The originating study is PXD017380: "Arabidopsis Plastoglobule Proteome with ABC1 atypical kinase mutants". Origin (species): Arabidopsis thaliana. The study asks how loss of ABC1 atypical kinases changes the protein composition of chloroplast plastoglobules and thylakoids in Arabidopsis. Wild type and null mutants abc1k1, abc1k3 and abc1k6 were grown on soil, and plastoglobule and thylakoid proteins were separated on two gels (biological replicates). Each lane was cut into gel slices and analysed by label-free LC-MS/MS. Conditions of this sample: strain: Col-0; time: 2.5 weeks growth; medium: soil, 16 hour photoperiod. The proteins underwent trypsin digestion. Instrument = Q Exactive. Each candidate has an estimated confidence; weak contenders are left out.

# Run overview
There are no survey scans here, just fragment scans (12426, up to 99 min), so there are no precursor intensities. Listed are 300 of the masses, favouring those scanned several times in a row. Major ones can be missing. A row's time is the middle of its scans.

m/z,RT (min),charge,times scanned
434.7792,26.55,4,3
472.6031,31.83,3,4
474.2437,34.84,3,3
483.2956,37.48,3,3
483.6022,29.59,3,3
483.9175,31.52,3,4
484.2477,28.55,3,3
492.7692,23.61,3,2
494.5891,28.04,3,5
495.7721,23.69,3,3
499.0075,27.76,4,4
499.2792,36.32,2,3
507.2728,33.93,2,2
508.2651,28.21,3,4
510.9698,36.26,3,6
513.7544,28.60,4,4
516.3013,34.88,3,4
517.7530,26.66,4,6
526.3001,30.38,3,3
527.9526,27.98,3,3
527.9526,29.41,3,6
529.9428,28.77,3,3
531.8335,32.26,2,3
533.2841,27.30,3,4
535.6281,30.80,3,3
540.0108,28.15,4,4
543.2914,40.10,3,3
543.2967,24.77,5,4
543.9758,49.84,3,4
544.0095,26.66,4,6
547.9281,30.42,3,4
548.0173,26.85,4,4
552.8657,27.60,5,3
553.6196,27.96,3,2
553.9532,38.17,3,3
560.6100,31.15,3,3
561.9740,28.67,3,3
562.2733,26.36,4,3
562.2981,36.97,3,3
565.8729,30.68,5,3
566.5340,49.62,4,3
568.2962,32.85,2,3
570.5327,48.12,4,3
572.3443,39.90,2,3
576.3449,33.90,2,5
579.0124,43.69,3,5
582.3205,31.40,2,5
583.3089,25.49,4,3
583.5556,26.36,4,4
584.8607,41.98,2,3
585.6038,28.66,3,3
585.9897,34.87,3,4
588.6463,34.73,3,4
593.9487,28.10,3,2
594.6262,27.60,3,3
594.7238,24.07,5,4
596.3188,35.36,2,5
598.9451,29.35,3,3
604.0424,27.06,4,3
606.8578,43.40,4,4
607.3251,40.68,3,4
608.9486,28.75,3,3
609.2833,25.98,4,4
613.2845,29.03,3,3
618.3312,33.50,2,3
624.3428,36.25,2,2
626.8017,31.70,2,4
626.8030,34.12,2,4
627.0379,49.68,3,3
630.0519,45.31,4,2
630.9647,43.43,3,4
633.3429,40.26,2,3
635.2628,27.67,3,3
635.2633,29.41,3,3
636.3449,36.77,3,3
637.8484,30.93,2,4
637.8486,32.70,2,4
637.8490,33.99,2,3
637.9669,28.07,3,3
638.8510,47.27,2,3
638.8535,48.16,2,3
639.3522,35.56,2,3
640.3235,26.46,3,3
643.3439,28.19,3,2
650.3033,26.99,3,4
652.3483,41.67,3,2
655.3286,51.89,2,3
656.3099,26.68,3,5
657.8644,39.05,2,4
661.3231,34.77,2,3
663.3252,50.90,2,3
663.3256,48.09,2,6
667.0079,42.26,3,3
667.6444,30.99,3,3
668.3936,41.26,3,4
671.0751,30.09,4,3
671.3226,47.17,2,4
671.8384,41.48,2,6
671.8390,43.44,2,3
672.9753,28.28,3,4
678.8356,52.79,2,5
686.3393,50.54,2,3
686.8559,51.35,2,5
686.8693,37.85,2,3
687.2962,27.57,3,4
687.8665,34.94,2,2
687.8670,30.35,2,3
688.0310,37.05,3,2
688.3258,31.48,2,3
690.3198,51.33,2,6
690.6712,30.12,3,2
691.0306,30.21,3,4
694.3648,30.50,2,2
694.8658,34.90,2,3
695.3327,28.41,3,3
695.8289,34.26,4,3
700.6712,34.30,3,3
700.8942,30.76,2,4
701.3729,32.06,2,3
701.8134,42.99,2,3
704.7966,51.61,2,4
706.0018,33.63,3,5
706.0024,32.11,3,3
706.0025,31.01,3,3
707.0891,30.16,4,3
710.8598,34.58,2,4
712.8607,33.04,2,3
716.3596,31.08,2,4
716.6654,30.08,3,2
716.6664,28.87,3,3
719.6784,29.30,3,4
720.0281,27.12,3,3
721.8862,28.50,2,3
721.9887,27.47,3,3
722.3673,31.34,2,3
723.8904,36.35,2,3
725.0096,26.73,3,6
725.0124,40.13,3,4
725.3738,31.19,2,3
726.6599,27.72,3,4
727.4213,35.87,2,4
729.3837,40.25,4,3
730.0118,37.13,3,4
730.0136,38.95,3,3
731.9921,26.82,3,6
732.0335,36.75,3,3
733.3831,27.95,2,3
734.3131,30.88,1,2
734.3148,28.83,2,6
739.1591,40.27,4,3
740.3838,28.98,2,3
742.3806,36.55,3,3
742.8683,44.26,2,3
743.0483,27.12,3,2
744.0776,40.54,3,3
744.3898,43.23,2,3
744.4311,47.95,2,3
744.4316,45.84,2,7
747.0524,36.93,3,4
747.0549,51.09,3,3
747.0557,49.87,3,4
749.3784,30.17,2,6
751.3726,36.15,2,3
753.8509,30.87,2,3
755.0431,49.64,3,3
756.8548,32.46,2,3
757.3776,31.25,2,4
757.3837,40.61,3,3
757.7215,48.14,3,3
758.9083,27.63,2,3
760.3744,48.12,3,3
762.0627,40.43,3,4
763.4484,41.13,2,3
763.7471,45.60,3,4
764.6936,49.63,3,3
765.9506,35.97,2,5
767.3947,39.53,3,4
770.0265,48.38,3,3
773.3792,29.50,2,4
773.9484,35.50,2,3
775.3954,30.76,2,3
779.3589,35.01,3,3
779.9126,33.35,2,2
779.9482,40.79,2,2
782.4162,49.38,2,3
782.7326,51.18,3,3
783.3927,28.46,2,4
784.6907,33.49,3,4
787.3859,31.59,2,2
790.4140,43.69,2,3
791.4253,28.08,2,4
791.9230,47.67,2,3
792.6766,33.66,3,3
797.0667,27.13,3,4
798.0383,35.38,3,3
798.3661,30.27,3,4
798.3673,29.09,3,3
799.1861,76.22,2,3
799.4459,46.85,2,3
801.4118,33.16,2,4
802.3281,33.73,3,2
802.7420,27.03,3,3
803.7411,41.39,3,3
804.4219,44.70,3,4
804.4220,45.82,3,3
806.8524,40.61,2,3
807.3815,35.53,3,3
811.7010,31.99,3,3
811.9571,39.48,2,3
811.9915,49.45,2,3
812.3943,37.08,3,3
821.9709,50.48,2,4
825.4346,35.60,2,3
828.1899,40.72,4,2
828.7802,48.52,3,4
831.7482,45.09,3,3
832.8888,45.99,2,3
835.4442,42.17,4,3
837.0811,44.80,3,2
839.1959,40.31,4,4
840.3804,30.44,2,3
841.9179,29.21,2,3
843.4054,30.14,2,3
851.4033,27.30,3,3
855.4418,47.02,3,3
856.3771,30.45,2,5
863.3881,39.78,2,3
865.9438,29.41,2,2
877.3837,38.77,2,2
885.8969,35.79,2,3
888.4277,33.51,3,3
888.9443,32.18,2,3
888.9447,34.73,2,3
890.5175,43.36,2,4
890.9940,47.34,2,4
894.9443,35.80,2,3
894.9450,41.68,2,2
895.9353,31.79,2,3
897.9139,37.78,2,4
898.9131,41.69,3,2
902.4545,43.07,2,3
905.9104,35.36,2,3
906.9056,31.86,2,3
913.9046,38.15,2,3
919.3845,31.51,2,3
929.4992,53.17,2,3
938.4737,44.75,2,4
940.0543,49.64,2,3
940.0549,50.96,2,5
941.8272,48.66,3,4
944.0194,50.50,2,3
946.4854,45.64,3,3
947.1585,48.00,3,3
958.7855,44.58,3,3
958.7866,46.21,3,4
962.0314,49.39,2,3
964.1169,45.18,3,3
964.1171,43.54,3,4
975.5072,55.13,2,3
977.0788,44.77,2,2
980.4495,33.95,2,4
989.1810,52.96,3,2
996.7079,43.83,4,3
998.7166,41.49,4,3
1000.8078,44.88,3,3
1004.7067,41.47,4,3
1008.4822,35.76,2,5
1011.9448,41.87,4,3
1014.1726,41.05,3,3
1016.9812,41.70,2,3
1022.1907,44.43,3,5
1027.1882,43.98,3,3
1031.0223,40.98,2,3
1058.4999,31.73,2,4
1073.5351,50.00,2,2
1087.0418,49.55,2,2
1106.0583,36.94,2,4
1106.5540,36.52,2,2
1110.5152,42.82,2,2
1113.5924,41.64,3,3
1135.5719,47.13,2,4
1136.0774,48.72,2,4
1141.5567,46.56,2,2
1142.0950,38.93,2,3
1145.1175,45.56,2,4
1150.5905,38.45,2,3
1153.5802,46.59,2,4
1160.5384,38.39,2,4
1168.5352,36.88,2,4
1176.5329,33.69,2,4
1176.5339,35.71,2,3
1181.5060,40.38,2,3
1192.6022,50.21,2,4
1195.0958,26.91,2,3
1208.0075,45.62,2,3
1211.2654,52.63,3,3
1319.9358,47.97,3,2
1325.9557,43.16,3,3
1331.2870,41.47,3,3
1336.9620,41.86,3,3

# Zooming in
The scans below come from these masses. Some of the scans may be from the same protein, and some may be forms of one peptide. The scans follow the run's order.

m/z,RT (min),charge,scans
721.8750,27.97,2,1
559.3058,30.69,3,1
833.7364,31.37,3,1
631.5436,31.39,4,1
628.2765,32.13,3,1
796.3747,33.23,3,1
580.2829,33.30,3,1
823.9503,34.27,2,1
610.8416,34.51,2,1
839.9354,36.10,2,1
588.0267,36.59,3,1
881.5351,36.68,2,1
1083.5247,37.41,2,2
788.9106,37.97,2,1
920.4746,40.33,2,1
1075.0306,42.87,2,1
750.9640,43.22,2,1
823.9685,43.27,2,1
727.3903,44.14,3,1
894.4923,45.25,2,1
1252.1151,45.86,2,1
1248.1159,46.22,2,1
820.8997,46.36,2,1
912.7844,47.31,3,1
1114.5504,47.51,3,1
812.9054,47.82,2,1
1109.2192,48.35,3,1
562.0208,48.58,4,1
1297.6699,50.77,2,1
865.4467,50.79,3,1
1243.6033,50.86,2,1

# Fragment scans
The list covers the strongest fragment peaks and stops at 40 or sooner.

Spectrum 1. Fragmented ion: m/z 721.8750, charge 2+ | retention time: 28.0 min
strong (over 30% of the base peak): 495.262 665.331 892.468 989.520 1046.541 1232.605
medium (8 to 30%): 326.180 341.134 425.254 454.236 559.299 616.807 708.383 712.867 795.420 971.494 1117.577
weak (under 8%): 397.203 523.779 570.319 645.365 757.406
Suggested sequence: LPDAGPPSPADHLR (secure)
From: L-ascorbate peroxidase T, chloroplastic (APXT, Q42593)
Matched peaks: 708.383 [y6] | 795.420 [y7] | 892.468 [y8] | 989.520 [y9] | 495.262 [y9²⁺] | 1046.541 [y10] | 523.779 [y10²⁺] | 1117.577 [y11] | 559.299 [y11²⁺] | 1232.605 [y12] | 616.807 [y12²⁺] | 665.331 [y13²⁺] | 397.203 [b4] | 454.236 [b5] | 971.494 [y9-H2O] | 712.867 [precursor-H2O²⁺]

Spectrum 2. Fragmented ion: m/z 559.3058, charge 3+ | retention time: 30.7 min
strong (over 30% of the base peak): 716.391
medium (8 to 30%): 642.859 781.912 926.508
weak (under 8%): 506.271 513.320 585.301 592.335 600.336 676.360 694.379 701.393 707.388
Suggested sequence: LMFTTRPGTASPIQR (secure)
From: Probable plastid-lipid-associated protein 12, chloroplastic (PAP12, Q8LAP6)
Matched peaks: 513.320 [y4] | 600.336 [y5] | 926.508 [y9] | 592.335 [y11²⁺] | 642.859 [y12²⁺] | 716.391 [y13²⁺] | 781.912 [y14²⁺] | 707.388 [y13-H2O²⁺] | 506.271 [FTTR internal]

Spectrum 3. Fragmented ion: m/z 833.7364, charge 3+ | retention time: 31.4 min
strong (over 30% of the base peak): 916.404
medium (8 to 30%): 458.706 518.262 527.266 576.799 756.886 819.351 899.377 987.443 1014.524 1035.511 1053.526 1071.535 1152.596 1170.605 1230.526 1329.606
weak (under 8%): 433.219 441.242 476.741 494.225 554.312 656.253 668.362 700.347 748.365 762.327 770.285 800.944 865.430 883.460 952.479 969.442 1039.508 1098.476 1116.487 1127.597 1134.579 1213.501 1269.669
Suggested sequence: IPTELNSQSTVVNEAPGNEEENK (secure)
From: Probable zinc metalloprotease EGY2, chloroplastic (EGY2, Q9FFK3)
Matched peaks: 762.327 [y6] | 819.351 [y7] | 916.404 [y8] | 458.706 [y8²⁺] | 987.443 [y9] | 494.225 [y9²⁺] | 1116.487 [y10] | 1230.526 [y11] | 1329.606 [y12] | 441.242 [b4] | 668.362 [b6] | 883.460 [b8] | 1071.535 [b10] | 1170.605 [b11] | 1269.669 [b12] | 899.377 [y8-NH3] | 969.442 [y9-H2O] | 1098.476 [y10-H2O] | 1213.501 [y11-NH3] | 952.479 [b9-H2O] | 1053.526 [b10-H2O] | 1152.596 [b11-H2O] | 656.253 [PGNEEE internal]

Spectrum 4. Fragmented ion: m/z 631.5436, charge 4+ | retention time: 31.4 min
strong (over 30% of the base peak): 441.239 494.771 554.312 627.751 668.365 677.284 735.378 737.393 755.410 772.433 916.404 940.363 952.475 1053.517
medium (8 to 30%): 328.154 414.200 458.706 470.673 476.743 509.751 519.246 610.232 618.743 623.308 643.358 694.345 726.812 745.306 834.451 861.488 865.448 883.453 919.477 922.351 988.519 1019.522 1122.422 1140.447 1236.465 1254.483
Suggested sequence: IPTELNSQSTVVNEAPGNEEENK + an aluminium ion in place of three protons (+23.958 Da) (site open) (uncertain)
From: Probable zinc metalloprotease EGY2, chloroplastic (EGY2, Q9FFK3), if the peptide is right
Matched peaks: 519.246 [y4] | 916.404 [y8] | 458.706 [y8²⁺] | 1140.447 [y10] | 1254.483 [y11] | 627.751 [y11²⁺] | 677.284 [y12²⁺] | 726.812 [y13²⁺] | 441.239 [b4] | 554.312 [b5] | 668.365 [b6] | 883.453 [b8] | 745.306 [y6-NH3] | 1122.422 [y10-H2O] | 1236.465 [y11-H2O] | 618.743 [y11-H2O²⁺] | 737.393 [b7-H2O] | 865.448 [b8-H2O] | 952.475 [b9-H2O] | 1053.517 [b10-H2O] | 328.154 [PTE internal]

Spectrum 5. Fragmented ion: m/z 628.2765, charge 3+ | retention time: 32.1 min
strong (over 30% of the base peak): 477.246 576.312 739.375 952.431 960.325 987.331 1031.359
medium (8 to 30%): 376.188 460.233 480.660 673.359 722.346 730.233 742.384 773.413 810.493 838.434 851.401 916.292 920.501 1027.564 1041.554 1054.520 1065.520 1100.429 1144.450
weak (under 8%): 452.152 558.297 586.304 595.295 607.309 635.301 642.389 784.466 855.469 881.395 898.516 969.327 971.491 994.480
Suggested sequence: SAEM(ox)VTDEGAIYVTSNR with an aluminium ion in place of three protons (+23.958 Da); the site is not settled (uncertain)
From: Photosystem II stability/assembly factor HCF136, chloroplastic (HCF136, O82660), if the peptide is right
Matched peaks: 477.246 [y4] | 576.312 [y5] | 739.375 [y6] | 960.325 [b9] | 1031.359 [b10] | 1144.450 [b11] | 558.297 [y5-H2O] | 722.346 [y6-NH3]

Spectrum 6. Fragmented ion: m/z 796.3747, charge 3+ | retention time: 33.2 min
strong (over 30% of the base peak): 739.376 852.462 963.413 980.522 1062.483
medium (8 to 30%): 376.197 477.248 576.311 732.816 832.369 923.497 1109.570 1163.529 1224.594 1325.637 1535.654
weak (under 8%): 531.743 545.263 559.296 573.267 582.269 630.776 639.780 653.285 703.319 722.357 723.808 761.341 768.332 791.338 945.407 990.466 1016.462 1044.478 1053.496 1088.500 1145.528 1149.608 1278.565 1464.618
Suggested sequence: ATEDKSAEMVTDEGAIYVTSNR (secure)
From: Photosystem II stability/assembly factor HCF136, chloroplastic (HCF136, O82660)
Matched peaks: 376.197 [y3] | 477.248 [y4] | 576.311 [y5] | 739.376 [y6] | 852.462 [y7] | 923.497 [y8] | 980.522 [y9] | 1109.570 [y10] | 1224.594 [y11] | 1325.637 [y12] | 545.263 [b5] | 703.319 [b7] | 832.369 [b8] | 963.413 [b9] | 1062.483 [b10] | 531.743 [b10²⁺] | 1163.529 [b11] | 582.269 [b11²⁺] | 1278.565 [b12] | 639.780 [b12²⁺] | 1464.618 [b14] | 732.816 [b14²⁺] | 1535.654 [b15] | 768.332 [b15²⁺] | 722.357 [y6-NH3] | 945.407 [b9-H2O] | 1044.478 [b10-H2O] | 1145.528 [b11-H2O] | 573.267 [b11-H2O²⁺] | 630.776 [b12-H2O²⁺] | 723.808 [b14-H2O²⁺]

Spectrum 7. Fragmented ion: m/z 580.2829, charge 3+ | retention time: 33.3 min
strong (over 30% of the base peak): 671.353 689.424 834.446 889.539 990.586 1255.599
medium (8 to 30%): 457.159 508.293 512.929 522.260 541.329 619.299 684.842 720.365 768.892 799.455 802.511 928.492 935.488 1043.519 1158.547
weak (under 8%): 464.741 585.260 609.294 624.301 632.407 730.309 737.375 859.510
Suggested sequence: DSPAIPDDEKYSFVR (secure)
From: transaldolase (At1g12230, F4IC59)
Matched peaks: 508.293 [y4] | 671.353 [y5] | 799.455 [y6] | 928.492 [y7] | 1043.519 [y8] | 522.260 [y8²⁺] | 1158.547 [y9] | 1255.599 [y10] | 684.842 [y11²⁺] | 720.365 [y12²⁺] | 768.892 [y13²⁺] | 512.929 [y13³⁺] | 619.299 [y10-H2O²⁺] | 457.159 [PDDE internal] | 609.294 [PAIPDD internal]

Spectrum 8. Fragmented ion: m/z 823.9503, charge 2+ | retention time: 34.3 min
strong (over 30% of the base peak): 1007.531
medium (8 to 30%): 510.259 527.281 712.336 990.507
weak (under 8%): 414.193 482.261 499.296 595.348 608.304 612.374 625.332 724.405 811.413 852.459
Suggested sequence: ILENGIPVVSNQVQH (probable)
From: hypothetical protein (AT9943_LOCUS7852, A0A7G2EEC1)
Matched peaks: 712.336 [y6] | 811.413 [y7] | 1007.531 [y9] | 527.281 [b5] | 990.507 [y9-NH3] | 510.259 [b5-NH3] | 625.332 [PVVSNQ internal]

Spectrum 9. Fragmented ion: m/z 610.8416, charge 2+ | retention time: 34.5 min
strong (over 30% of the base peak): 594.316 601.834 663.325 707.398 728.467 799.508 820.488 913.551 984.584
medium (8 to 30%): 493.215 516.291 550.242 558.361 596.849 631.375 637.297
Suggested sequence: (fo)-HAANAGLLNALK (probable)
From: L-ascorbate peroxidase T, chloroplastic (APXT, Q42593)
Matched peaks: 558.361 [y5] | 728.467 [y7] | 799.508 [y8] | 913.551 [y9] | 984.584 [y10] | 493.215 [b5] | 550.242 [b6] | 663.325 [b7] | 601.834 [precursor-H2O²⁺]

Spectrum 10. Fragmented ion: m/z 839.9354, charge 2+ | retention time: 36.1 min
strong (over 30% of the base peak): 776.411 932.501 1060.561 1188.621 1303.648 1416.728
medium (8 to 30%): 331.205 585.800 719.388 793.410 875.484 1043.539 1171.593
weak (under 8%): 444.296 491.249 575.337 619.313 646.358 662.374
Suggested sequence: YVLDQQGVGGSMIGVR (secure)
From: hypothetical protein (AT9943_LOCUS7852, A0A7G2EEC1)
Matched peaks: 331.205 [y3] | 444.296 [y4] | 575.337 [y5] | 662.374 [y6] | 719.388 [y7] | 776.411 [y8] | 875.484 [y9] | 932.501 [y10] | 1060.561 [y11] | 1188.621 [y12] | 1303.648 [y13] | 1416.728 [y14] | 491.249 [b4] | 619.313 [b5] | 1043.539 [y11-NH3] | 1171.593 [y12-NH3] | 585.800 [y12-H2O²⁺]

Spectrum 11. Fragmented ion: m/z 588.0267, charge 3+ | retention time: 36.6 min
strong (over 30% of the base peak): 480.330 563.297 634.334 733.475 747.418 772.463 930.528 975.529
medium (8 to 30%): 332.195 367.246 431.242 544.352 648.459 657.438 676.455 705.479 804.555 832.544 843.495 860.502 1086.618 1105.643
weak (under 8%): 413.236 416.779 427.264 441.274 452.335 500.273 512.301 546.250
Suggested sequence: LRPIPVGVSADLLVGQK (secure)
From: Protease Do-like 1, chloroplastic (DEGP1, O22609)
Matched peaks: 332.195 [y3] | 544.352 [y5] | 657.438 [y6] | 772.463 [y7] | 843.495 [y8] | 930.528 [y9] | 1086.618 [y11] | 367.246 [b3] | 480.330 [b4] | 676.455 [b6] | 733.475 [b7] | 832.544 [b8] | 416.779 [b8²⁺] | 1105.643 [b11] | 452.335 [a4] | 648.459 [a6] | 705.479 [a7] | 804.555 [a8] | 441.274 [DLLV internal]

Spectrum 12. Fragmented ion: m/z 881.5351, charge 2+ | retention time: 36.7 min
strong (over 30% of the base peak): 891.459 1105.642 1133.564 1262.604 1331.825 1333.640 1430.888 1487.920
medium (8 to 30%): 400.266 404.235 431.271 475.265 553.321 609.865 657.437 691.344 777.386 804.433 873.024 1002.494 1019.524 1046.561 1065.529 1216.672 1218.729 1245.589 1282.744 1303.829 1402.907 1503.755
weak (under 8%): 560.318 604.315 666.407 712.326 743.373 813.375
Suggested sequence: LRPIPVGVSADLLVGQK (probable)
From: Protease Do-like 1, chloroplastic (DEGP1, O22609)
Matched peaks: 431.271 [y4] | 657.437 [y6] | 1282.744 [y13] | 1105.642 [b11] | 553.321 [b11²⁺] | 1218.729 [b12] | 609.865 [b12²⁺] | 1331.825 [b13] | 666.407 [b13²⁺] | 1430.888 [b14] | 1487.920 [b15] | 873.024 [precursor-NH3²⁺]
Probable co-eluting peptide: VSAGLAENQSLSEAWAK (2+), giving 404.235 [y3] | 604.315 [y5] | 691.344 [y6] | 804.433 [y7] | 891.459 [y8] | 1019.524 [y9] | 1133.564 [y10] | 1262.604 [y11] | 1333.640 [y12] | 1503.755 [y14]

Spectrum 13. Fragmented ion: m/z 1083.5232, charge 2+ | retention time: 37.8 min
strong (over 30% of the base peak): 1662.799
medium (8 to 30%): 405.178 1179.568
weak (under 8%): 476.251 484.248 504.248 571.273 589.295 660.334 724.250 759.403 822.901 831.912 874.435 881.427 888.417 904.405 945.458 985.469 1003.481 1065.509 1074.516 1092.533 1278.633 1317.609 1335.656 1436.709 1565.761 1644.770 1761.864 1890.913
Suggested sequence: FQEVPETGVSFADVAGADQAK (secure)
From: ATP-dependent zinc metalloprotease FTSH 1, chloroplastic (FTSH1, Q39102)
Matched peaks: 589.295 [y6] | 660.334 [y7] | 759.403 [y8] | 874.435 [y9] | 945.458 [y10] | 1092.533 [y11] | 1179.568 [y12] | 1278.633 [y13] | 1335.656 [y14] | 1436.709 [y15] | 1565.761 [y16] | 1662.799 [y17] | 831.912 [y17²⁺] | 1761.864 [y18] | 881.427 [y18²⁺] | 1890.913 [y19] | 405.178 [b3] | 504.248 [b4] | 888.417 [b8] | 1074.516 [b10] | 1644.770 [y17-H2O] | 822.901 [y17-H2O²⁺] | 476.251 [a4] | 571.273 [PETGVS internal]

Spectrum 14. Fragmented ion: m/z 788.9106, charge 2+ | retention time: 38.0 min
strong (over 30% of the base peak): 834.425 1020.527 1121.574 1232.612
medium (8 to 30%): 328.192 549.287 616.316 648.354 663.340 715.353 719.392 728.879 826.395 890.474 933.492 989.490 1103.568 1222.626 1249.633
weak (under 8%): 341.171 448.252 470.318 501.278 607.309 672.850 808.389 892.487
Suggested sequence: DVLQTSVDAVTETAK (secure)
From: Mechanosensitive ion channel protein 1, mitochondrial (MSL1, Q8VZL4)
Matched peaks: 549.287 [y5] | 648.354 [y6] | 719.392 [y7] | 834.425 [y8] | 933.492 [y9] | 1020.527 [y10] | 1121.574 [y11] | 1249.633 [y12] | 328.192 [b3] | 1103.568 [y11-H2O] | 1232.612 [y12-NH3] | 616.316 [y12-H2O²⁺]

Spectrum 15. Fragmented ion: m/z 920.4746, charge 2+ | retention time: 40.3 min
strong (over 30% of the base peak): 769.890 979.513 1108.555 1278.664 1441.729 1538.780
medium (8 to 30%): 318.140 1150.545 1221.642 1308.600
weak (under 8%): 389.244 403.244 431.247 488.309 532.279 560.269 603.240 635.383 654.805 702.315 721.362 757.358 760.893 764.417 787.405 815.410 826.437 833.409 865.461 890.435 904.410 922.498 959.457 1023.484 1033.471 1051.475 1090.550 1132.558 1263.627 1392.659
Suggested sequence: TSIPYGLEGGTEFVLEK (secure)
From: Jacalin-related lectin 35 (JAL35, O04309)
Matched peaks: 389.244 [y3] | 488.309 [y4] | 635.383 [y5] | 764.417 [y6] | 865.461 [y7] | 922.498 [y8] | 979.513 [y9] | 1108.555 [y10] | 1221.642 [y11] | 1278.664 [y12] | 1441.729 [y13] | 721.362 [y13²⁺] | 1538.780 [y14] | 769.890 [y14²⁺] | 826.437 [y15²⁺] | 1090.550 [y10-H2O] | 760.893 [y14-H2O²⁺]

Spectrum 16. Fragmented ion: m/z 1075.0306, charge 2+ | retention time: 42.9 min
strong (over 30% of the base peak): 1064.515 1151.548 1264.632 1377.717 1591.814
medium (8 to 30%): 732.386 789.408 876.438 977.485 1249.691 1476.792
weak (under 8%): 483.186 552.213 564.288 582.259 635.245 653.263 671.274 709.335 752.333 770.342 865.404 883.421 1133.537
Suggested sequence: EDKSM(ox)SITRSLLFDFTDK (uncertain)
From: Uncharacterized protein (At3g51230, A0A384K8W9), if the peptide is right
Matched peaks: 1064.515 [b9] | 1151.548 [b10] | 1264.632 [b11] | 1377.717 [b12] | 1133.537 [b10-H2O]
Probable co-eluting peptide: TSYGFDVLLSSTSGPAFNAGR (2+), giving 564.288 [y5] | 876.438 [y9] | 883.421 [b8] | 977.485 [y10] | 1591.814 [y16]

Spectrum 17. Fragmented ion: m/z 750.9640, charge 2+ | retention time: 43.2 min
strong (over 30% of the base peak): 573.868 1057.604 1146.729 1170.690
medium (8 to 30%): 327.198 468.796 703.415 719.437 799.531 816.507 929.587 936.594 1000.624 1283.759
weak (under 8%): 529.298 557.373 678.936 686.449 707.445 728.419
Suggested sequence: SGPLPLHLLEILAK (secure)
From: sn-2 acyl-lipid omega-3 desaturase (ferredoxin), chloroplastic (FAD7, P46310)
Matched peaks: 686.449 [y6] | 799.531 [y7] | 936.594 [y8] | 468.796 [y8²⁺] | 1146.729 [y10] | 573.868 [y10²⁺] | 678.936 [y12²⁺] | 707.445 [y13²⁺] | 1057.604 [b10] | 1170.690 [b11] | 703.415 [PLHLLE internal]

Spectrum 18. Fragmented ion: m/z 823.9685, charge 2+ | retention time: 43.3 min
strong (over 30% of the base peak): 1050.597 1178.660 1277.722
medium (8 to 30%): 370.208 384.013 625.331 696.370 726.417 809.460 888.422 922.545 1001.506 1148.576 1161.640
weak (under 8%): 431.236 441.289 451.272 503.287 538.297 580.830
Suggested sequence: LANAVQQLLASSYLR (secure)
From: Glycerol-3-phosphate dehydrogenase [NAD(+)] 2, chloroplastic (GLY1, Q949Q0)
Matched peaks: 451.272 [y3] | 538.297 [y4] | 625.331 [y5] | 696.370 [y6] | 809.460 [y7] | 922.545 [y8] | 1050.597 [y9] | 1178.660 [y10] | 1277.722 [y11] | 370.208 [b4] | 1161.640 [y10-NH3] | 580.830 [y10-H2O²⁺]

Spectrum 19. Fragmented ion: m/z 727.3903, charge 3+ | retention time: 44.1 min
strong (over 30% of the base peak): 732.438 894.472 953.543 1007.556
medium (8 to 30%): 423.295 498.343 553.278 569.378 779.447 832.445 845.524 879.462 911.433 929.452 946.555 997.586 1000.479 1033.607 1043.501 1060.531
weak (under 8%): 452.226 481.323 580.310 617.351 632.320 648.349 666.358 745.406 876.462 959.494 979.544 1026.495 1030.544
Suggested sequence: SNIHTLLDLLNNSQEDLIK (secure)
From: DNA-directed RNA polymerase subunit alpha (rpoA, P56762)
Matched peaks: 617.351 [y5] | 745.406 [y6] | 832.445 [y7] | 1060.531 [y9] | 452.226 [b4] | 553.278 [b5] | 666.358 [b6] | 779.447 [b7] | 894.472 [b8] | 1007.556 [b9] | 929.452 [y8-NH3] | 1043.501 [y9-NH3] | 648.349 [b6-H2O] | 876.462 [b8-H2O]

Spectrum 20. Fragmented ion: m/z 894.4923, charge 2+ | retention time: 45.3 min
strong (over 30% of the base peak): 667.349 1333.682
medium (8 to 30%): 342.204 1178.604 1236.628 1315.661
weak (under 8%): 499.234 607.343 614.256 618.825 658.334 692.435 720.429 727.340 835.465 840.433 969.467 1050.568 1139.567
Suggested sequence: DIILPPAVEIIDNTQH (probable)
From: DNA-directed RNA polymerase subunit alpha (rpoA, P56762)
Matched peaks: 499.234 [y4] | 614.256 [y5] | 727.340 [y6] | 840.433 [y7] | 969.467 [y8] | 1139.567 [y10] | 1236.628 [y11] | 618.825 [y11²⁺] | 1333.682 [y12] | 667.349 [y12²⁺] | 342.204 [b3] | 720.429 [b7] | 1315.661 [y12-H2O] | 658.334 [y12-H2O²⁺] | 692.435 [a7]

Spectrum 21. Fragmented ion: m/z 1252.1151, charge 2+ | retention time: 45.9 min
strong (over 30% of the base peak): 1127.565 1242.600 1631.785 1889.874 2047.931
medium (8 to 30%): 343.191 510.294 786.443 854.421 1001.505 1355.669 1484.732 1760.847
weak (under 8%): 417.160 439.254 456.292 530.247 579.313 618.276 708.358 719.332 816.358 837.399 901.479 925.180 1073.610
Suggested sequence: QTLLGTEEFEIDPEDYITYVK (secure)
From: Jacalin-related lectin 35 (JAL35, O04309)
Matched peaks: 510.294 [y4] | 786.443 [y6] | 901.479 [y7] | 1127.565 [y9] | 1242.600 [y10] | 1355.669 [y11] | 1484.732 [y12] | 1631.785 [y13] | 1760.847 [y14] | 1889.874 [y15] | 2047.931 [y17] | 343.191 [b3] | 439.254 [b4-NH3] | 854.421 [b8-H2O] | 1001.505 [b9-H2O] | 417.160 [GTEE internal] | 618.276 [PEDYI internal] | 719.332 [PEDYIT internal]

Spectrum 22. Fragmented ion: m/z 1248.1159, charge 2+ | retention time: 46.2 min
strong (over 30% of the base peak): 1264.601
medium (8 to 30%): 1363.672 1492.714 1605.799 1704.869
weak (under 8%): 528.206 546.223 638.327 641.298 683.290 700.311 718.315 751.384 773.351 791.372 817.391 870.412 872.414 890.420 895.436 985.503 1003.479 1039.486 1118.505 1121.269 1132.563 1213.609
Suggested sequence: QDAFTLDVLEVPQGSGSGFVWDK (probable)
From: Protease Do-like 1, chloroplastic (DEGP1, O22609)
Matched peaks: 751.384 [y6] | 895.436 [y8] | 1039.486 [y10] | 1264.601 [y12] | 1363.672 [y13] | 1492.714 [y14] | 1605.799 [y15] | 1704.869 [y16] | 1132.563 [b10] | 546.223 [b5-NH3] | 773.351 [b7-H2O] | 872.414 [b8-H2O] | 985.503 [b9-H2O] | 1213.609 [b11-H2O]

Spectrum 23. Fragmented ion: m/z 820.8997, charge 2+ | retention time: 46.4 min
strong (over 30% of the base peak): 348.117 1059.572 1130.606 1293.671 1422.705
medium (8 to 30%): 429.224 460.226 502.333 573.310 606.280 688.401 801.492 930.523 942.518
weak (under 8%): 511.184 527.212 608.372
Suggested sequence: M(ox)AEYAEELWELLK (secure)
From: Ferredoxin--NADP reductase, leaf isozyme 1, chloroplastic (LFNR1, Q9FKW6)
Matched peaks: 502.333 [y4] | 688.401 [y5] | 801.492 [y6] | 930.523 [y7] | 1059.572 [y8] | 1130.606 [y9] | 1293.671 [y10] | 1422.705 [y11] | 348.117 [b3] | 511.184 [b4]

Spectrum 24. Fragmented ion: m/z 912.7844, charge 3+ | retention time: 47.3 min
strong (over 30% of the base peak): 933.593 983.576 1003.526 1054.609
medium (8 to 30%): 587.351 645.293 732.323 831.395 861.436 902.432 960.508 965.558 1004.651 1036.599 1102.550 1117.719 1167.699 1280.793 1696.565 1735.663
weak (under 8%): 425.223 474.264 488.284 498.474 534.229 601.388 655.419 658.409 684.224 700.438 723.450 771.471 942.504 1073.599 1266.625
Suggested sequence: TLLGAEEFVLGPDEYVTAVSGYYDK (probable)
From: Jacalin-related lectin 35 (JAL35, O04309)
Matched peaks: 645.293 [y5] | 732.323 [y6] | 831.395 [y7] | 902.432 [y8] | 1102.550 [y10] | 861.436 [b8] | 960.508 [b9] | 1073.599 [b10] | 942.504 [b9-H2O]

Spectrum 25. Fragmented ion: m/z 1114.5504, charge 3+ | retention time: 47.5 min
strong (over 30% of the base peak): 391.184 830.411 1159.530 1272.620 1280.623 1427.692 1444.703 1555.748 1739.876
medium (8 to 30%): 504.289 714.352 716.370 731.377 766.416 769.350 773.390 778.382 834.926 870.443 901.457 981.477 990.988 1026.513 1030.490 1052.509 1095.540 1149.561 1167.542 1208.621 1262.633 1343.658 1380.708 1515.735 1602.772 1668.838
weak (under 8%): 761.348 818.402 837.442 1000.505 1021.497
Suggested sequence: DKYPNISYADLFQLASATAIEEAGGPDIPM(ox)K (secure)
From: L-ascorbate peroxidase T, chloroplastic (APXT, Q42593)
Matched peaks: 504.289 [y4] | 716.370 [y6] | 773.390 [y7] | 830.411 [y8] | 901.457 [y9] | 1030.490 [y10] | 1159.530 [y11] | 1272.620 [y12] | 1343.658 [y13] | 1444.703 [y14] | 1515.735 [y15] | 1602.772 [y16] | 1262.633 [y24²⁺] | 731.377 [b6] | 818.402 [b7] | 981.477 [b8] | 1052.509 [b9] | 1167.542 [b10] | 1280.623 [b11] | 1427.692 [b12] | 714.352 [b12²⁺] | 1555.748 [b13] | 778.382 [b13²⁺] | 1668.838 [b14] | 834.926 [b14²⁺] | 1739.876 [b15] | 870.443 [b15²⁺] | 766.416 [y8-CH4SO] | 1095.540 [y11-CH4SO] | 1208.621 [y12-CH4SO] | 1380.708 [y14-CH4SO] | 990.988 [b18-H2O²⁺] | 1026.513 [b19-H2O²⁺]

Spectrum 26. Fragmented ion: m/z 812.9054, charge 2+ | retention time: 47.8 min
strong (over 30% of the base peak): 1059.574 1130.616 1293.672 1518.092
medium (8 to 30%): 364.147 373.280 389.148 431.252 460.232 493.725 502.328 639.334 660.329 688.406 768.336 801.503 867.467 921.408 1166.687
Against scan 23, this peptide measures about 15.99 Da lighter. Recurring here: that scan's y4, y5, y6, y8, y9 and y10.
Suggested sequence: MAEYAEELWELLK (secure)
From: Ferredoxin--NADP reductase, leaf isozyme 1, chloroplastic (LFNR1, Q9FKW6)
Matched peaks: 373.280 [y3] | 502.328 [y4] | 688.406 [y5] | 801.503 [y6] | 1059.574 [y8] | 1130.616 [y9] | 1293.672 [y10]

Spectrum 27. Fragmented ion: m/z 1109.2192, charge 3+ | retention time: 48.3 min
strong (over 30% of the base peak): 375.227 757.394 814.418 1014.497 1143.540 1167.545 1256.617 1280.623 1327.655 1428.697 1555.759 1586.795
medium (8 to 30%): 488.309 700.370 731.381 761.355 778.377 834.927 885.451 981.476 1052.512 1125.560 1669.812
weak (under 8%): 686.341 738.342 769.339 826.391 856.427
Relative to scan 25, the neutral mass is about 15.99 Da lighter. The peaks in common include that scan's b6, b8, b9, b10, b11, b13, b13²⁺ and b14²⁺. Shifted by that mass: scan 25's y6 to 700.370, y7 to 757.394, y8 to 814.418, y9 to 885.451, y10 to 1014.497.
Suggested sequence: DKYPNISYADLFQLASATAIEEAGGPDIPMK (secure)
From: L-ascorbate peroxidase T, chloroplastic (APXT, Q42593)
Matched peaks: 700.370 [y6] | 757.394 [y7] | 814.418 [y8] | 885.451 [y9] | 1014.497 [y10] | 1143.540 [y11] | 1256.617 [y12] | 1327.655 [y13] | 1428.697 [y14] | 1586.795 [y16] | 731.381 [b6] | 981.476 [b8] | 1052.512 [b9] | 1167.545 [b10] | 1280.623 [b11] | 1555.759 [b13] | 778.377 [b13²⁺] | 834.927 [b14²⁺] | 826.391 [b14-NH3²⁺]

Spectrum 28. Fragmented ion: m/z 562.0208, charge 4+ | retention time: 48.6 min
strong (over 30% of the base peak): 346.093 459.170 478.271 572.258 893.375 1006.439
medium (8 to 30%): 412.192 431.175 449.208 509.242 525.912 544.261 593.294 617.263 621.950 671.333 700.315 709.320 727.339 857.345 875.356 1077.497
Suggested sequence: DDDLLVLPTDAALFEDPSFK plus an aluminium ion in place of three protons (+23.958 Da), site not determined (uncertain)
From: L-ascorbate peroxidase T, chloroplastic (APXT, Q42593), if the peptide is right
Matched peaks: 478.271 [y4] | 593.294 [y5] | 893.375 [y7] | 1006.439 [y8] | 1077.497 [y9] | 346.093 [b3] | 459.170 [b4] | 572.258 [b5] | 671.333 [b6] | 875.356 [y7-H2O]

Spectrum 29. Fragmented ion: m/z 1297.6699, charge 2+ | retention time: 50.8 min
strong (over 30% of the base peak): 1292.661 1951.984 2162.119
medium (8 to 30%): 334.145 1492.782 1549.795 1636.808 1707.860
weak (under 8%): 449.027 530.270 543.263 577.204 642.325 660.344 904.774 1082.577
Suggested sequence: ADFVPLPFASASVPFTITGLDWDK (probable)
From: ATPase GET3D, chloroplastic (GET3D, Q6DYE4)
Matched peaks: 1292.661 [y11] | 1549.795 [y14] | 1636.808 [y15] | 1707.860 [y16] | 1951.984 [y18] | 2162.119 [y20] | 334.145 [b3] | 530.270 [b5]

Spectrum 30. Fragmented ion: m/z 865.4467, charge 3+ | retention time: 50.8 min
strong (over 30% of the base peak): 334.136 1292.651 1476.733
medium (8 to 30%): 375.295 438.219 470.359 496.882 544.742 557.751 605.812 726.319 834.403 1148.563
Suggested sequence: ADFVPLPFASASVPFTITGLDWDK (uncertain)
From: ATPase GET3D, chloroplastic (GET3D, Q6DYE4), if the peptide is right
Matched peaks: 834.403 [y7] | 1292.651 [y11] | 334.136 [b3]

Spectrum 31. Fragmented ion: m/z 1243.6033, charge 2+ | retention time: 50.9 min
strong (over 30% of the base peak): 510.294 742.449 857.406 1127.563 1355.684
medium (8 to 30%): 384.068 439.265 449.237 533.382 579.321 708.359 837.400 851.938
Relative to scan 21, the neutral mass is about 17.02 Da lighter. Shared peaks include that scan's y4, y9 and y11.
Suggested sequence: (pyro)-QTLLGTEEFEIDPEDYITYVK (uncertain)
From: Jacalin-related lectin 35 (JAL35, O04309), if the peptide is right
Matched peaks: 510.294 [y4] | 1127.563 [y9] | 1355.684 [y11] | 579.321 [b6-H2O] | 708.359 [b7-H2O] | 837.400 [b8-H2O]

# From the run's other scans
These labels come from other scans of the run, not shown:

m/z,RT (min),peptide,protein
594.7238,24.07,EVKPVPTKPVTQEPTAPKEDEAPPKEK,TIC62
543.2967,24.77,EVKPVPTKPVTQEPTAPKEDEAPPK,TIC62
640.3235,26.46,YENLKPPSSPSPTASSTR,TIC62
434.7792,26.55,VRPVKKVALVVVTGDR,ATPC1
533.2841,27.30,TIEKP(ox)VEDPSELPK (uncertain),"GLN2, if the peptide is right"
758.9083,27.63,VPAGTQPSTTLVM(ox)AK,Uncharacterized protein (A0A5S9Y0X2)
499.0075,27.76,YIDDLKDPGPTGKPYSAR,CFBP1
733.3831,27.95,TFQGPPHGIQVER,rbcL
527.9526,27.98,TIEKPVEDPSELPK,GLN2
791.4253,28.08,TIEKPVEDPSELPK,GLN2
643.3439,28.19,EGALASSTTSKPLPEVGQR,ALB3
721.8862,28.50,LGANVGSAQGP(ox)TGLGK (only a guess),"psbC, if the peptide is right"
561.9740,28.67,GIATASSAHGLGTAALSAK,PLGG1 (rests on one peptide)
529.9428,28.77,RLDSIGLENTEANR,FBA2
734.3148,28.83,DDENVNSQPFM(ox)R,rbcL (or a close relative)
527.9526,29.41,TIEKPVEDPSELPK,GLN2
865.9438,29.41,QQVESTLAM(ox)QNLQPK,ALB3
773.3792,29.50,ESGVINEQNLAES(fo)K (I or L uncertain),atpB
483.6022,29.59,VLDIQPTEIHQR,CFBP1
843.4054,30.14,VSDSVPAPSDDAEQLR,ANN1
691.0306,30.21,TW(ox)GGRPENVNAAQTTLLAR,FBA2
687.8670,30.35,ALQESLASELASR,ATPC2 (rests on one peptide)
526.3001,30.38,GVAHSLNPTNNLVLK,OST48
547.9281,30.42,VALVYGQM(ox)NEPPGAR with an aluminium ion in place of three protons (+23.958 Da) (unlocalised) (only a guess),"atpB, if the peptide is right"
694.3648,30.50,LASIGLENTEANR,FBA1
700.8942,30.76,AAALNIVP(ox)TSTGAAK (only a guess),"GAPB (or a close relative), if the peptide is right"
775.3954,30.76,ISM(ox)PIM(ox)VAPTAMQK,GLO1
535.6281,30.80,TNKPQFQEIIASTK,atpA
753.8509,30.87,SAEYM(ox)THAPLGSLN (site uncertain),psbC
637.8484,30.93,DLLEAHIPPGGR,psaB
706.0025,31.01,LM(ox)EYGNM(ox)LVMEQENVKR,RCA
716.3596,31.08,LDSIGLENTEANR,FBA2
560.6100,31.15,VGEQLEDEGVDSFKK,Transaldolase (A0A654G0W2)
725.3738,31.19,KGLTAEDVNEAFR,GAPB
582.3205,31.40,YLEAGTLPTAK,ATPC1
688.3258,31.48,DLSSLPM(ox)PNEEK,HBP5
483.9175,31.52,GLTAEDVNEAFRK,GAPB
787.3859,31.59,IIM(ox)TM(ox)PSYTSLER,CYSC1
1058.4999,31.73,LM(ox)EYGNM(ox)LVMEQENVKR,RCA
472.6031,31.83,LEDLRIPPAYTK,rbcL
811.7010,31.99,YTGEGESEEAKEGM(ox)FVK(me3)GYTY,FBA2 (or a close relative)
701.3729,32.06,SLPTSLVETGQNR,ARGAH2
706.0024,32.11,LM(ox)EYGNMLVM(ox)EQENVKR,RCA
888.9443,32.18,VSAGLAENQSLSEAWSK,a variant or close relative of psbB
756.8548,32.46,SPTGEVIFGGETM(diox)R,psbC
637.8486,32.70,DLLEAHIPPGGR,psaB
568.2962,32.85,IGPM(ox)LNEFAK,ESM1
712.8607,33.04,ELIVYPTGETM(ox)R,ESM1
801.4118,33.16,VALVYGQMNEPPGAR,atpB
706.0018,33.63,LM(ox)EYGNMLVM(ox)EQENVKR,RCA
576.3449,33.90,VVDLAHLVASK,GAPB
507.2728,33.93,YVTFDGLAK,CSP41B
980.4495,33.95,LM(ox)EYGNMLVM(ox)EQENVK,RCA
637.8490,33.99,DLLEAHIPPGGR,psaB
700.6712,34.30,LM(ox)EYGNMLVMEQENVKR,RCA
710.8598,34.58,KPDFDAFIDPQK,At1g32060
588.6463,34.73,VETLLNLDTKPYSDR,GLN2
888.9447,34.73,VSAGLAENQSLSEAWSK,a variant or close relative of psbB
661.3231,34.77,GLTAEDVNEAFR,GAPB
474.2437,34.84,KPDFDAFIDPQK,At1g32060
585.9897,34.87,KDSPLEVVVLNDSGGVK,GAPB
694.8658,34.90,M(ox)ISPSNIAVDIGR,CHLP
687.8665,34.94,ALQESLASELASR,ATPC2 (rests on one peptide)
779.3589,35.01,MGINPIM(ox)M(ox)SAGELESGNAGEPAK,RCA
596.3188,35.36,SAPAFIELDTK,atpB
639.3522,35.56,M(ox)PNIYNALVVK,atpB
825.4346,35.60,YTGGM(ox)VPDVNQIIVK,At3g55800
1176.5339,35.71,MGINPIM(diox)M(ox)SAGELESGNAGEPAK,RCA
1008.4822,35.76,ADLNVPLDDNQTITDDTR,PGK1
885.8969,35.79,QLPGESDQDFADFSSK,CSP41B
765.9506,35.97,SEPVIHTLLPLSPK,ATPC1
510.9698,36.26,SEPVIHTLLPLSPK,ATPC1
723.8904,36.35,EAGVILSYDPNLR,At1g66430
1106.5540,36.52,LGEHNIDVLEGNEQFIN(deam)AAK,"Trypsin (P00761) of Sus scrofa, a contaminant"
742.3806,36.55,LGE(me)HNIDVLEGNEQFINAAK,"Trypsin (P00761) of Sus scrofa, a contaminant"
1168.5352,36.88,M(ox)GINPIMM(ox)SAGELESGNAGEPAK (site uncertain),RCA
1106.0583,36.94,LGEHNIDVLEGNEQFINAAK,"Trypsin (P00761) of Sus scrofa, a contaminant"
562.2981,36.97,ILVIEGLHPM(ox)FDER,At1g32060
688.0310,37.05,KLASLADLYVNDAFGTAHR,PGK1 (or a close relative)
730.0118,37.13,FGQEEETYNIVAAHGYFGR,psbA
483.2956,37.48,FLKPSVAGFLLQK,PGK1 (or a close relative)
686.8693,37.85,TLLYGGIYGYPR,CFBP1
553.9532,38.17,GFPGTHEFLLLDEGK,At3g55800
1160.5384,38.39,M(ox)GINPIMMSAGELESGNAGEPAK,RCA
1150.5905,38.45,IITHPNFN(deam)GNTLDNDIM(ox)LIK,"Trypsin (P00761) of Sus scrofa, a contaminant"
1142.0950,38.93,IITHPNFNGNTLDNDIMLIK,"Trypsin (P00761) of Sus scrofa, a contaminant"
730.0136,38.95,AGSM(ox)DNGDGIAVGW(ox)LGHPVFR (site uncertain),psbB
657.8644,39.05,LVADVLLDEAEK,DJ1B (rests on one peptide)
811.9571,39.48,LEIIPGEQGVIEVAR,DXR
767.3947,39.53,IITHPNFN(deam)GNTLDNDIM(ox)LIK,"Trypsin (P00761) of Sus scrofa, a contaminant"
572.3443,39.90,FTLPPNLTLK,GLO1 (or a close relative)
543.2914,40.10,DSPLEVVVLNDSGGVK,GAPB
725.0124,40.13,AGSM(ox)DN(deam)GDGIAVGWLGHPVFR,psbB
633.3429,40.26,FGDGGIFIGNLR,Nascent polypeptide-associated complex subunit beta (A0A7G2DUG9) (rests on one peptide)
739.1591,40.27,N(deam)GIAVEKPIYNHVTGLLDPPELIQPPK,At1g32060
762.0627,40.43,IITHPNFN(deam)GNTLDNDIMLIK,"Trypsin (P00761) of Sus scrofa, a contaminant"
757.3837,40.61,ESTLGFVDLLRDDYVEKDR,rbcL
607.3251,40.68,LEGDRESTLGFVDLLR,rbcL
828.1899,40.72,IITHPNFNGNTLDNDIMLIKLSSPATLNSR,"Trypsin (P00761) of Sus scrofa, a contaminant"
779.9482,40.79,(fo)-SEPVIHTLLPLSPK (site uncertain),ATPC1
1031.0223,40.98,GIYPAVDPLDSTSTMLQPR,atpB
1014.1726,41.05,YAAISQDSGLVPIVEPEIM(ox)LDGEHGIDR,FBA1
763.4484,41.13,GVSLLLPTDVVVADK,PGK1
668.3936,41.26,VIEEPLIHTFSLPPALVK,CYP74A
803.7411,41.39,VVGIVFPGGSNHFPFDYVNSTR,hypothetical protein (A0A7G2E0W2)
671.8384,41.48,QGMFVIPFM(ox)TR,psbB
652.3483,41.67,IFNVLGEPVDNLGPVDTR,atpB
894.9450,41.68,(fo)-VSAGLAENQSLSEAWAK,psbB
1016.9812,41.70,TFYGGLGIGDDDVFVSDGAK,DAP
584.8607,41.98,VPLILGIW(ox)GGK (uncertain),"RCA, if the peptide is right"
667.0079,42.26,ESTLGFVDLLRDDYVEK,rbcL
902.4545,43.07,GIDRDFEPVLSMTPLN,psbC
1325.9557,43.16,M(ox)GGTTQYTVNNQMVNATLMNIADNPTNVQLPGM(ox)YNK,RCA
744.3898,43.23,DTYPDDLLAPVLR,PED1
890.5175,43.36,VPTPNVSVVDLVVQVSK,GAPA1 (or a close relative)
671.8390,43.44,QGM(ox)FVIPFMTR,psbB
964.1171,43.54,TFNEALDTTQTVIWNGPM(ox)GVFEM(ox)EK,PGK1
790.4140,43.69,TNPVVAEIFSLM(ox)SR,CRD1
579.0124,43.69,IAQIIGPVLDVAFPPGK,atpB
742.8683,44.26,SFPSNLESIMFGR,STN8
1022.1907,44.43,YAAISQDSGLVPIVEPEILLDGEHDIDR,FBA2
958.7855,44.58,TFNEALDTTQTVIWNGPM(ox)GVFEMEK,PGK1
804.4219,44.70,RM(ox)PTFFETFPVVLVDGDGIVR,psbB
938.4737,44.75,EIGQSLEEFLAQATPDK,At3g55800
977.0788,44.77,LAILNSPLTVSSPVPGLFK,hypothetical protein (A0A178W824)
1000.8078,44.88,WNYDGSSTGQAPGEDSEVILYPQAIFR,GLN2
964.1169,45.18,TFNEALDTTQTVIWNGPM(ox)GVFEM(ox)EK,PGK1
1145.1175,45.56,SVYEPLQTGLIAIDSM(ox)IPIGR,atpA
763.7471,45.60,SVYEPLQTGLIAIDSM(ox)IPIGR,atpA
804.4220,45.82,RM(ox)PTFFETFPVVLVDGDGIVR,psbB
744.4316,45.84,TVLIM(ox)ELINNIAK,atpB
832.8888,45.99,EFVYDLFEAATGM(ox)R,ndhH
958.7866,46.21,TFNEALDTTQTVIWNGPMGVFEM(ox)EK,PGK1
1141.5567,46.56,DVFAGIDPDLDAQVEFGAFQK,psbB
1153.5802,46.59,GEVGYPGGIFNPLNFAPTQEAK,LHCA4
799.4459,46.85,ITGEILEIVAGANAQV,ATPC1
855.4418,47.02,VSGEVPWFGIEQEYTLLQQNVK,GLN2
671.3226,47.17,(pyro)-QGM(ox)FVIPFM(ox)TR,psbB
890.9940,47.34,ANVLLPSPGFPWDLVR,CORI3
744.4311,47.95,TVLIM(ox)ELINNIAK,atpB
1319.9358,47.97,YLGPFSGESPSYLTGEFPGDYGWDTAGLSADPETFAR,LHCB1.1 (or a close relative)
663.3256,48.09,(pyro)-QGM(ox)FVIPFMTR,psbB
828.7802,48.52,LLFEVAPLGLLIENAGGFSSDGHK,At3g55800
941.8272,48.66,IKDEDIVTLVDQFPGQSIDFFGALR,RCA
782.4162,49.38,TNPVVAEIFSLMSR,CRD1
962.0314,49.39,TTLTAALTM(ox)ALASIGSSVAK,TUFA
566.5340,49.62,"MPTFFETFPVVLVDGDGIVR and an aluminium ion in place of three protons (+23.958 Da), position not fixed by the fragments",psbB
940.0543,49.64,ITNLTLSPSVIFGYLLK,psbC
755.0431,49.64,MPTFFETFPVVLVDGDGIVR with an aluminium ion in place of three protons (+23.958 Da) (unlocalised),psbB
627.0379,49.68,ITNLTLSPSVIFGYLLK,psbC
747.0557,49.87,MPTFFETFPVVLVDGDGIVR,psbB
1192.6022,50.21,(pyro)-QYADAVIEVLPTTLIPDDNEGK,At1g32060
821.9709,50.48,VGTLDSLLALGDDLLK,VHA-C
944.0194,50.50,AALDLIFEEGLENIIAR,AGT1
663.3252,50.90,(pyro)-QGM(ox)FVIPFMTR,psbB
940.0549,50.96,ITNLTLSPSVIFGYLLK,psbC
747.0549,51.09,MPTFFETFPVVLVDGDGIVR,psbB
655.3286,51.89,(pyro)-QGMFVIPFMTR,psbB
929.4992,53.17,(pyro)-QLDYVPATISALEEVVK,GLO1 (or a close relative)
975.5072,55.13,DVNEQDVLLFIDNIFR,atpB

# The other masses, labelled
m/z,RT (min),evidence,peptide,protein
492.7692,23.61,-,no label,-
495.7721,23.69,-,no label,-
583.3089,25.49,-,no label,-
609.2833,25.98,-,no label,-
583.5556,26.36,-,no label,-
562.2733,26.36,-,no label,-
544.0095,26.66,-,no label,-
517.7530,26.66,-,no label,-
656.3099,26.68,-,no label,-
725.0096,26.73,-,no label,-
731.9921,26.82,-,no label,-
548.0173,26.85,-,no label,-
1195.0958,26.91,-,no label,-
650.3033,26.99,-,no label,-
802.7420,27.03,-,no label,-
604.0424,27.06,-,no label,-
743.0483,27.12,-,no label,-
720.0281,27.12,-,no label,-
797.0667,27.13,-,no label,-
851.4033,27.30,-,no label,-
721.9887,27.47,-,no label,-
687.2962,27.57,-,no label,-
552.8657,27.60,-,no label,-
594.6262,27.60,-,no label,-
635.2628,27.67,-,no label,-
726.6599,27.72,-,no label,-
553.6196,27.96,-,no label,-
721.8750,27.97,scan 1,LPDAGPPSPADHLR,APXT
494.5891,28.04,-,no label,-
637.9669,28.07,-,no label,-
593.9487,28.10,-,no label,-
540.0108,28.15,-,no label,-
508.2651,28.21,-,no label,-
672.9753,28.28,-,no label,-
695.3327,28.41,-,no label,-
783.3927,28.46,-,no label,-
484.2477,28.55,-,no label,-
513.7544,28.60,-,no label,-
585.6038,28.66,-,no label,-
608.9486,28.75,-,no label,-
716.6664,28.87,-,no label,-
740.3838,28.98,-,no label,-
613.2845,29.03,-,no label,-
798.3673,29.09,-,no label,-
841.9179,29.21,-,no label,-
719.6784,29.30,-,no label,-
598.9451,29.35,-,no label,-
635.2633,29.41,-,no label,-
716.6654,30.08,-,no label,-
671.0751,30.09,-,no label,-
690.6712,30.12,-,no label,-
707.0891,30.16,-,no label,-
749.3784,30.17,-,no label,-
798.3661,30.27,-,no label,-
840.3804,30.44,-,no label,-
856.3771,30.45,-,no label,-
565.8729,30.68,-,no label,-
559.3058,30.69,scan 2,LMFTTRPGTASPIQR,PAP12
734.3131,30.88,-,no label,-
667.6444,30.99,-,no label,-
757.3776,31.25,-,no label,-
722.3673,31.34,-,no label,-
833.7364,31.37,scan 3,IPTELNSQSTVVNEAPGNEEENK,EGY2
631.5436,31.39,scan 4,IPTELNSQSTVVNEAPGNEEENK + an aluminium ion in place of three protons (+23.958 Da) (site open) (only a guess),"EGY2, if the peptide is right"
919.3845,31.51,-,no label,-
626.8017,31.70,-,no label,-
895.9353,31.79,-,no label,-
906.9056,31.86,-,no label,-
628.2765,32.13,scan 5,SAEM(ox)VTDEGAIYVTSNR with an aluminium ion in place of three protons (+23.958 Da) (unlocalised) (only a guess),"HCF136, if the peptide is right"
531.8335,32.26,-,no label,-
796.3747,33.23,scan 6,ATEDKSAEMVTDEGAIYVTSNR,HCF136
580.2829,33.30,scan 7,DSPAIPDDEKYSFVR,transaldolase (F4IC59)
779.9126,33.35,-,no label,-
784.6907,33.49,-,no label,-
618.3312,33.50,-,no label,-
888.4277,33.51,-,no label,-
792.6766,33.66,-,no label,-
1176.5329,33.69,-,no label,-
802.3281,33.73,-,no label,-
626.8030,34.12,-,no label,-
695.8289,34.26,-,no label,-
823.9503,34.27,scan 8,ILENGIPVVSNQVQH,hypothetical protein (A0A7G2EEC1)
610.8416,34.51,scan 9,(fo)-HAANAGLLNALK,APXT
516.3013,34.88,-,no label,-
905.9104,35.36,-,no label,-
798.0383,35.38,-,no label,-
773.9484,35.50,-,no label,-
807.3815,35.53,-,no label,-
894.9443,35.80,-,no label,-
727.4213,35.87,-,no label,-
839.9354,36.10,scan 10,YVLDQQGVGGSMIGVR,hypothetical protein (A0A7G2EEC1)
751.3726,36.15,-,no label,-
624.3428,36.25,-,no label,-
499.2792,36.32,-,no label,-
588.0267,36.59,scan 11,LRPIPVGVSADLLVGQK,DEGP1
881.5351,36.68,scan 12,LRPIPVGVSADLLVGQK,DEGP1
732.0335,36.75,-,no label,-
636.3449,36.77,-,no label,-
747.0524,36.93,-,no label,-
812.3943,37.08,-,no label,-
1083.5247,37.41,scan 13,FQEVPETGVSFADVAGADQAK,FTSH1
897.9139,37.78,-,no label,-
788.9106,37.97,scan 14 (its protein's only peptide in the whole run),DVLQTSVDAVTETAK,MSL1 (rests on one peptide)
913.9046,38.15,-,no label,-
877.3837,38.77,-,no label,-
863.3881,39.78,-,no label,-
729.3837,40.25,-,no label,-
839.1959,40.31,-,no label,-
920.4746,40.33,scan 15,TSIPYGLEGGTEFVLEK,JAL35
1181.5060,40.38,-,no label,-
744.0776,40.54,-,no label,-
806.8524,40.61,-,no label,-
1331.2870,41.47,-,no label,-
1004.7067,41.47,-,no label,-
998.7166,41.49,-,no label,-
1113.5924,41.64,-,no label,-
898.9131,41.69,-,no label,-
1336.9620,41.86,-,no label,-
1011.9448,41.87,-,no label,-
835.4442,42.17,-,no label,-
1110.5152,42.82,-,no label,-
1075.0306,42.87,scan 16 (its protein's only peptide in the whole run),EDKSM(ox)SITRSLLFDFTDK (uncertain),"Uncharacterized protein (A0A384K8W9), if the peptide is right (rests on one peptide)"
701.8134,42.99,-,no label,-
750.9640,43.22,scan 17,SGPLPLHLLEILAK,FAD7
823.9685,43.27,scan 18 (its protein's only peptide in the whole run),LANAVQQLLASSYLR,GLY1 (rests on one peptide)
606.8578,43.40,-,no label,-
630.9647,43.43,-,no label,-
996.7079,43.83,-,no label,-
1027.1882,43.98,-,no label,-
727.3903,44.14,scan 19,SNIHTLLDLLNNSQEDLIK,rpoA
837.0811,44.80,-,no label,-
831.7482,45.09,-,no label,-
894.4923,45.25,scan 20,DIILPPAVEIIDNTQH,rpoA
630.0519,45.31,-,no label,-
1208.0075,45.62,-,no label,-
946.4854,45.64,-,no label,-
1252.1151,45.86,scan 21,QTLLGTEEFEIDPEDYITYVK,JAL35
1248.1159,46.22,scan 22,QDAFTLDVLEVPQGSGSGFVWDK,DEGP1
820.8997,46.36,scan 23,M(ox)AEYAEELWELLK,LFNR1
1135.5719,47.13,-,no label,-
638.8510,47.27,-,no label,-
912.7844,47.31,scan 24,TLLGAEEFVLGPDEYVTAVSGYYDK,JAL35
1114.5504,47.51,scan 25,DKYPNISYADLFQLASATAIEEAGGPDIPM(ox)K,APXT
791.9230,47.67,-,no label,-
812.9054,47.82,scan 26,MAEYAEELWELLK,LFNR1
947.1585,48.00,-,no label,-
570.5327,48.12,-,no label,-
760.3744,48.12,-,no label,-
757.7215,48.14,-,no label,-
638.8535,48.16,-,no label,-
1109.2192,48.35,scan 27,DKYPNISYADLFQLASATAIEEAGGPDIPMK,APXT
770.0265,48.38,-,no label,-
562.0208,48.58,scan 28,"DDDLLVLPTDAALFEDPSFK and an aluminium ion in place of three protons (+23.958 Da), position not fixed by the fragments (only a guess)","APXT, if the peptide is right"
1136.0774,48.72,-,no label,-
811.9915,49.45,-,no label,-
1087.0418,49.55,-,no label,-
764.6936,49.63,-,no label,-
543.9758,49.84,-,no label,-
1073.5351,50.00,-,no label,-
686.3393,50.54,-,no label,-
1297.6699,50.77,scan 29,ADFVPLPFASASVPFTITGLDWDK,GET3D
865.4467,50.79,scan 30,ADFVPLPFASASVPFTITGLDWDK (uncertain),"GET3D, if the peptide is right"
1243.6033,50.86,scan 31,(pyro)-QTLLGTEEFEIDPEDYITYVK (uncertain),"JAL35, if the peptide is right"
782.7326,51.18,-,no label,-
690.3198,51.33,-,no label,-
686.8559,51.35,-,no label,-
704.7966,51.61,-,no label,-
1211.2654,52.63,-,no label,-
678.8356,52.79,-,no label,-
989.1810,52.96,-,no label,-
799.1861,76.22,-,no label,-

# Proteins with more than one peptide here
- Scans 1, 9, 25 and 27: 3 peptides of L-ascorbate peroxidase T, chloroplastic (APXT, Q42593). These scans cover residues 142-153, 160-190 and 208-221 of its 426 residues. Scan 28 may belong here too.
- Scans 8 and 10: 2 peptides of hypothetical protein (AT9943_LOCUS7852, A0A7G2EEC1). These scans cover residues 208-222 and 319-334 of its 2252 residues.
- Scans 11, 12 and 22: 2 peptides of Protease Do-like 1, chloroplastic (DEGP1, O22609). These scans cover residues 142-164 and 216-232 of its 439 residues.
- Scans 15, 21 and 24: 3 peptides of Jacalin-related lectin 35 (JAL35, O04309). These scans cover residues 212-232, 363-387 and 407-423 of its 451 residues. Scan 31 may belong here too.
- Scans 19 and 20: 2 peptides of DNA-directed RNA polymerase subunit alpha (rpoA, P56762). These scans cover residues 120-135 and 292-310 of its 329 residues.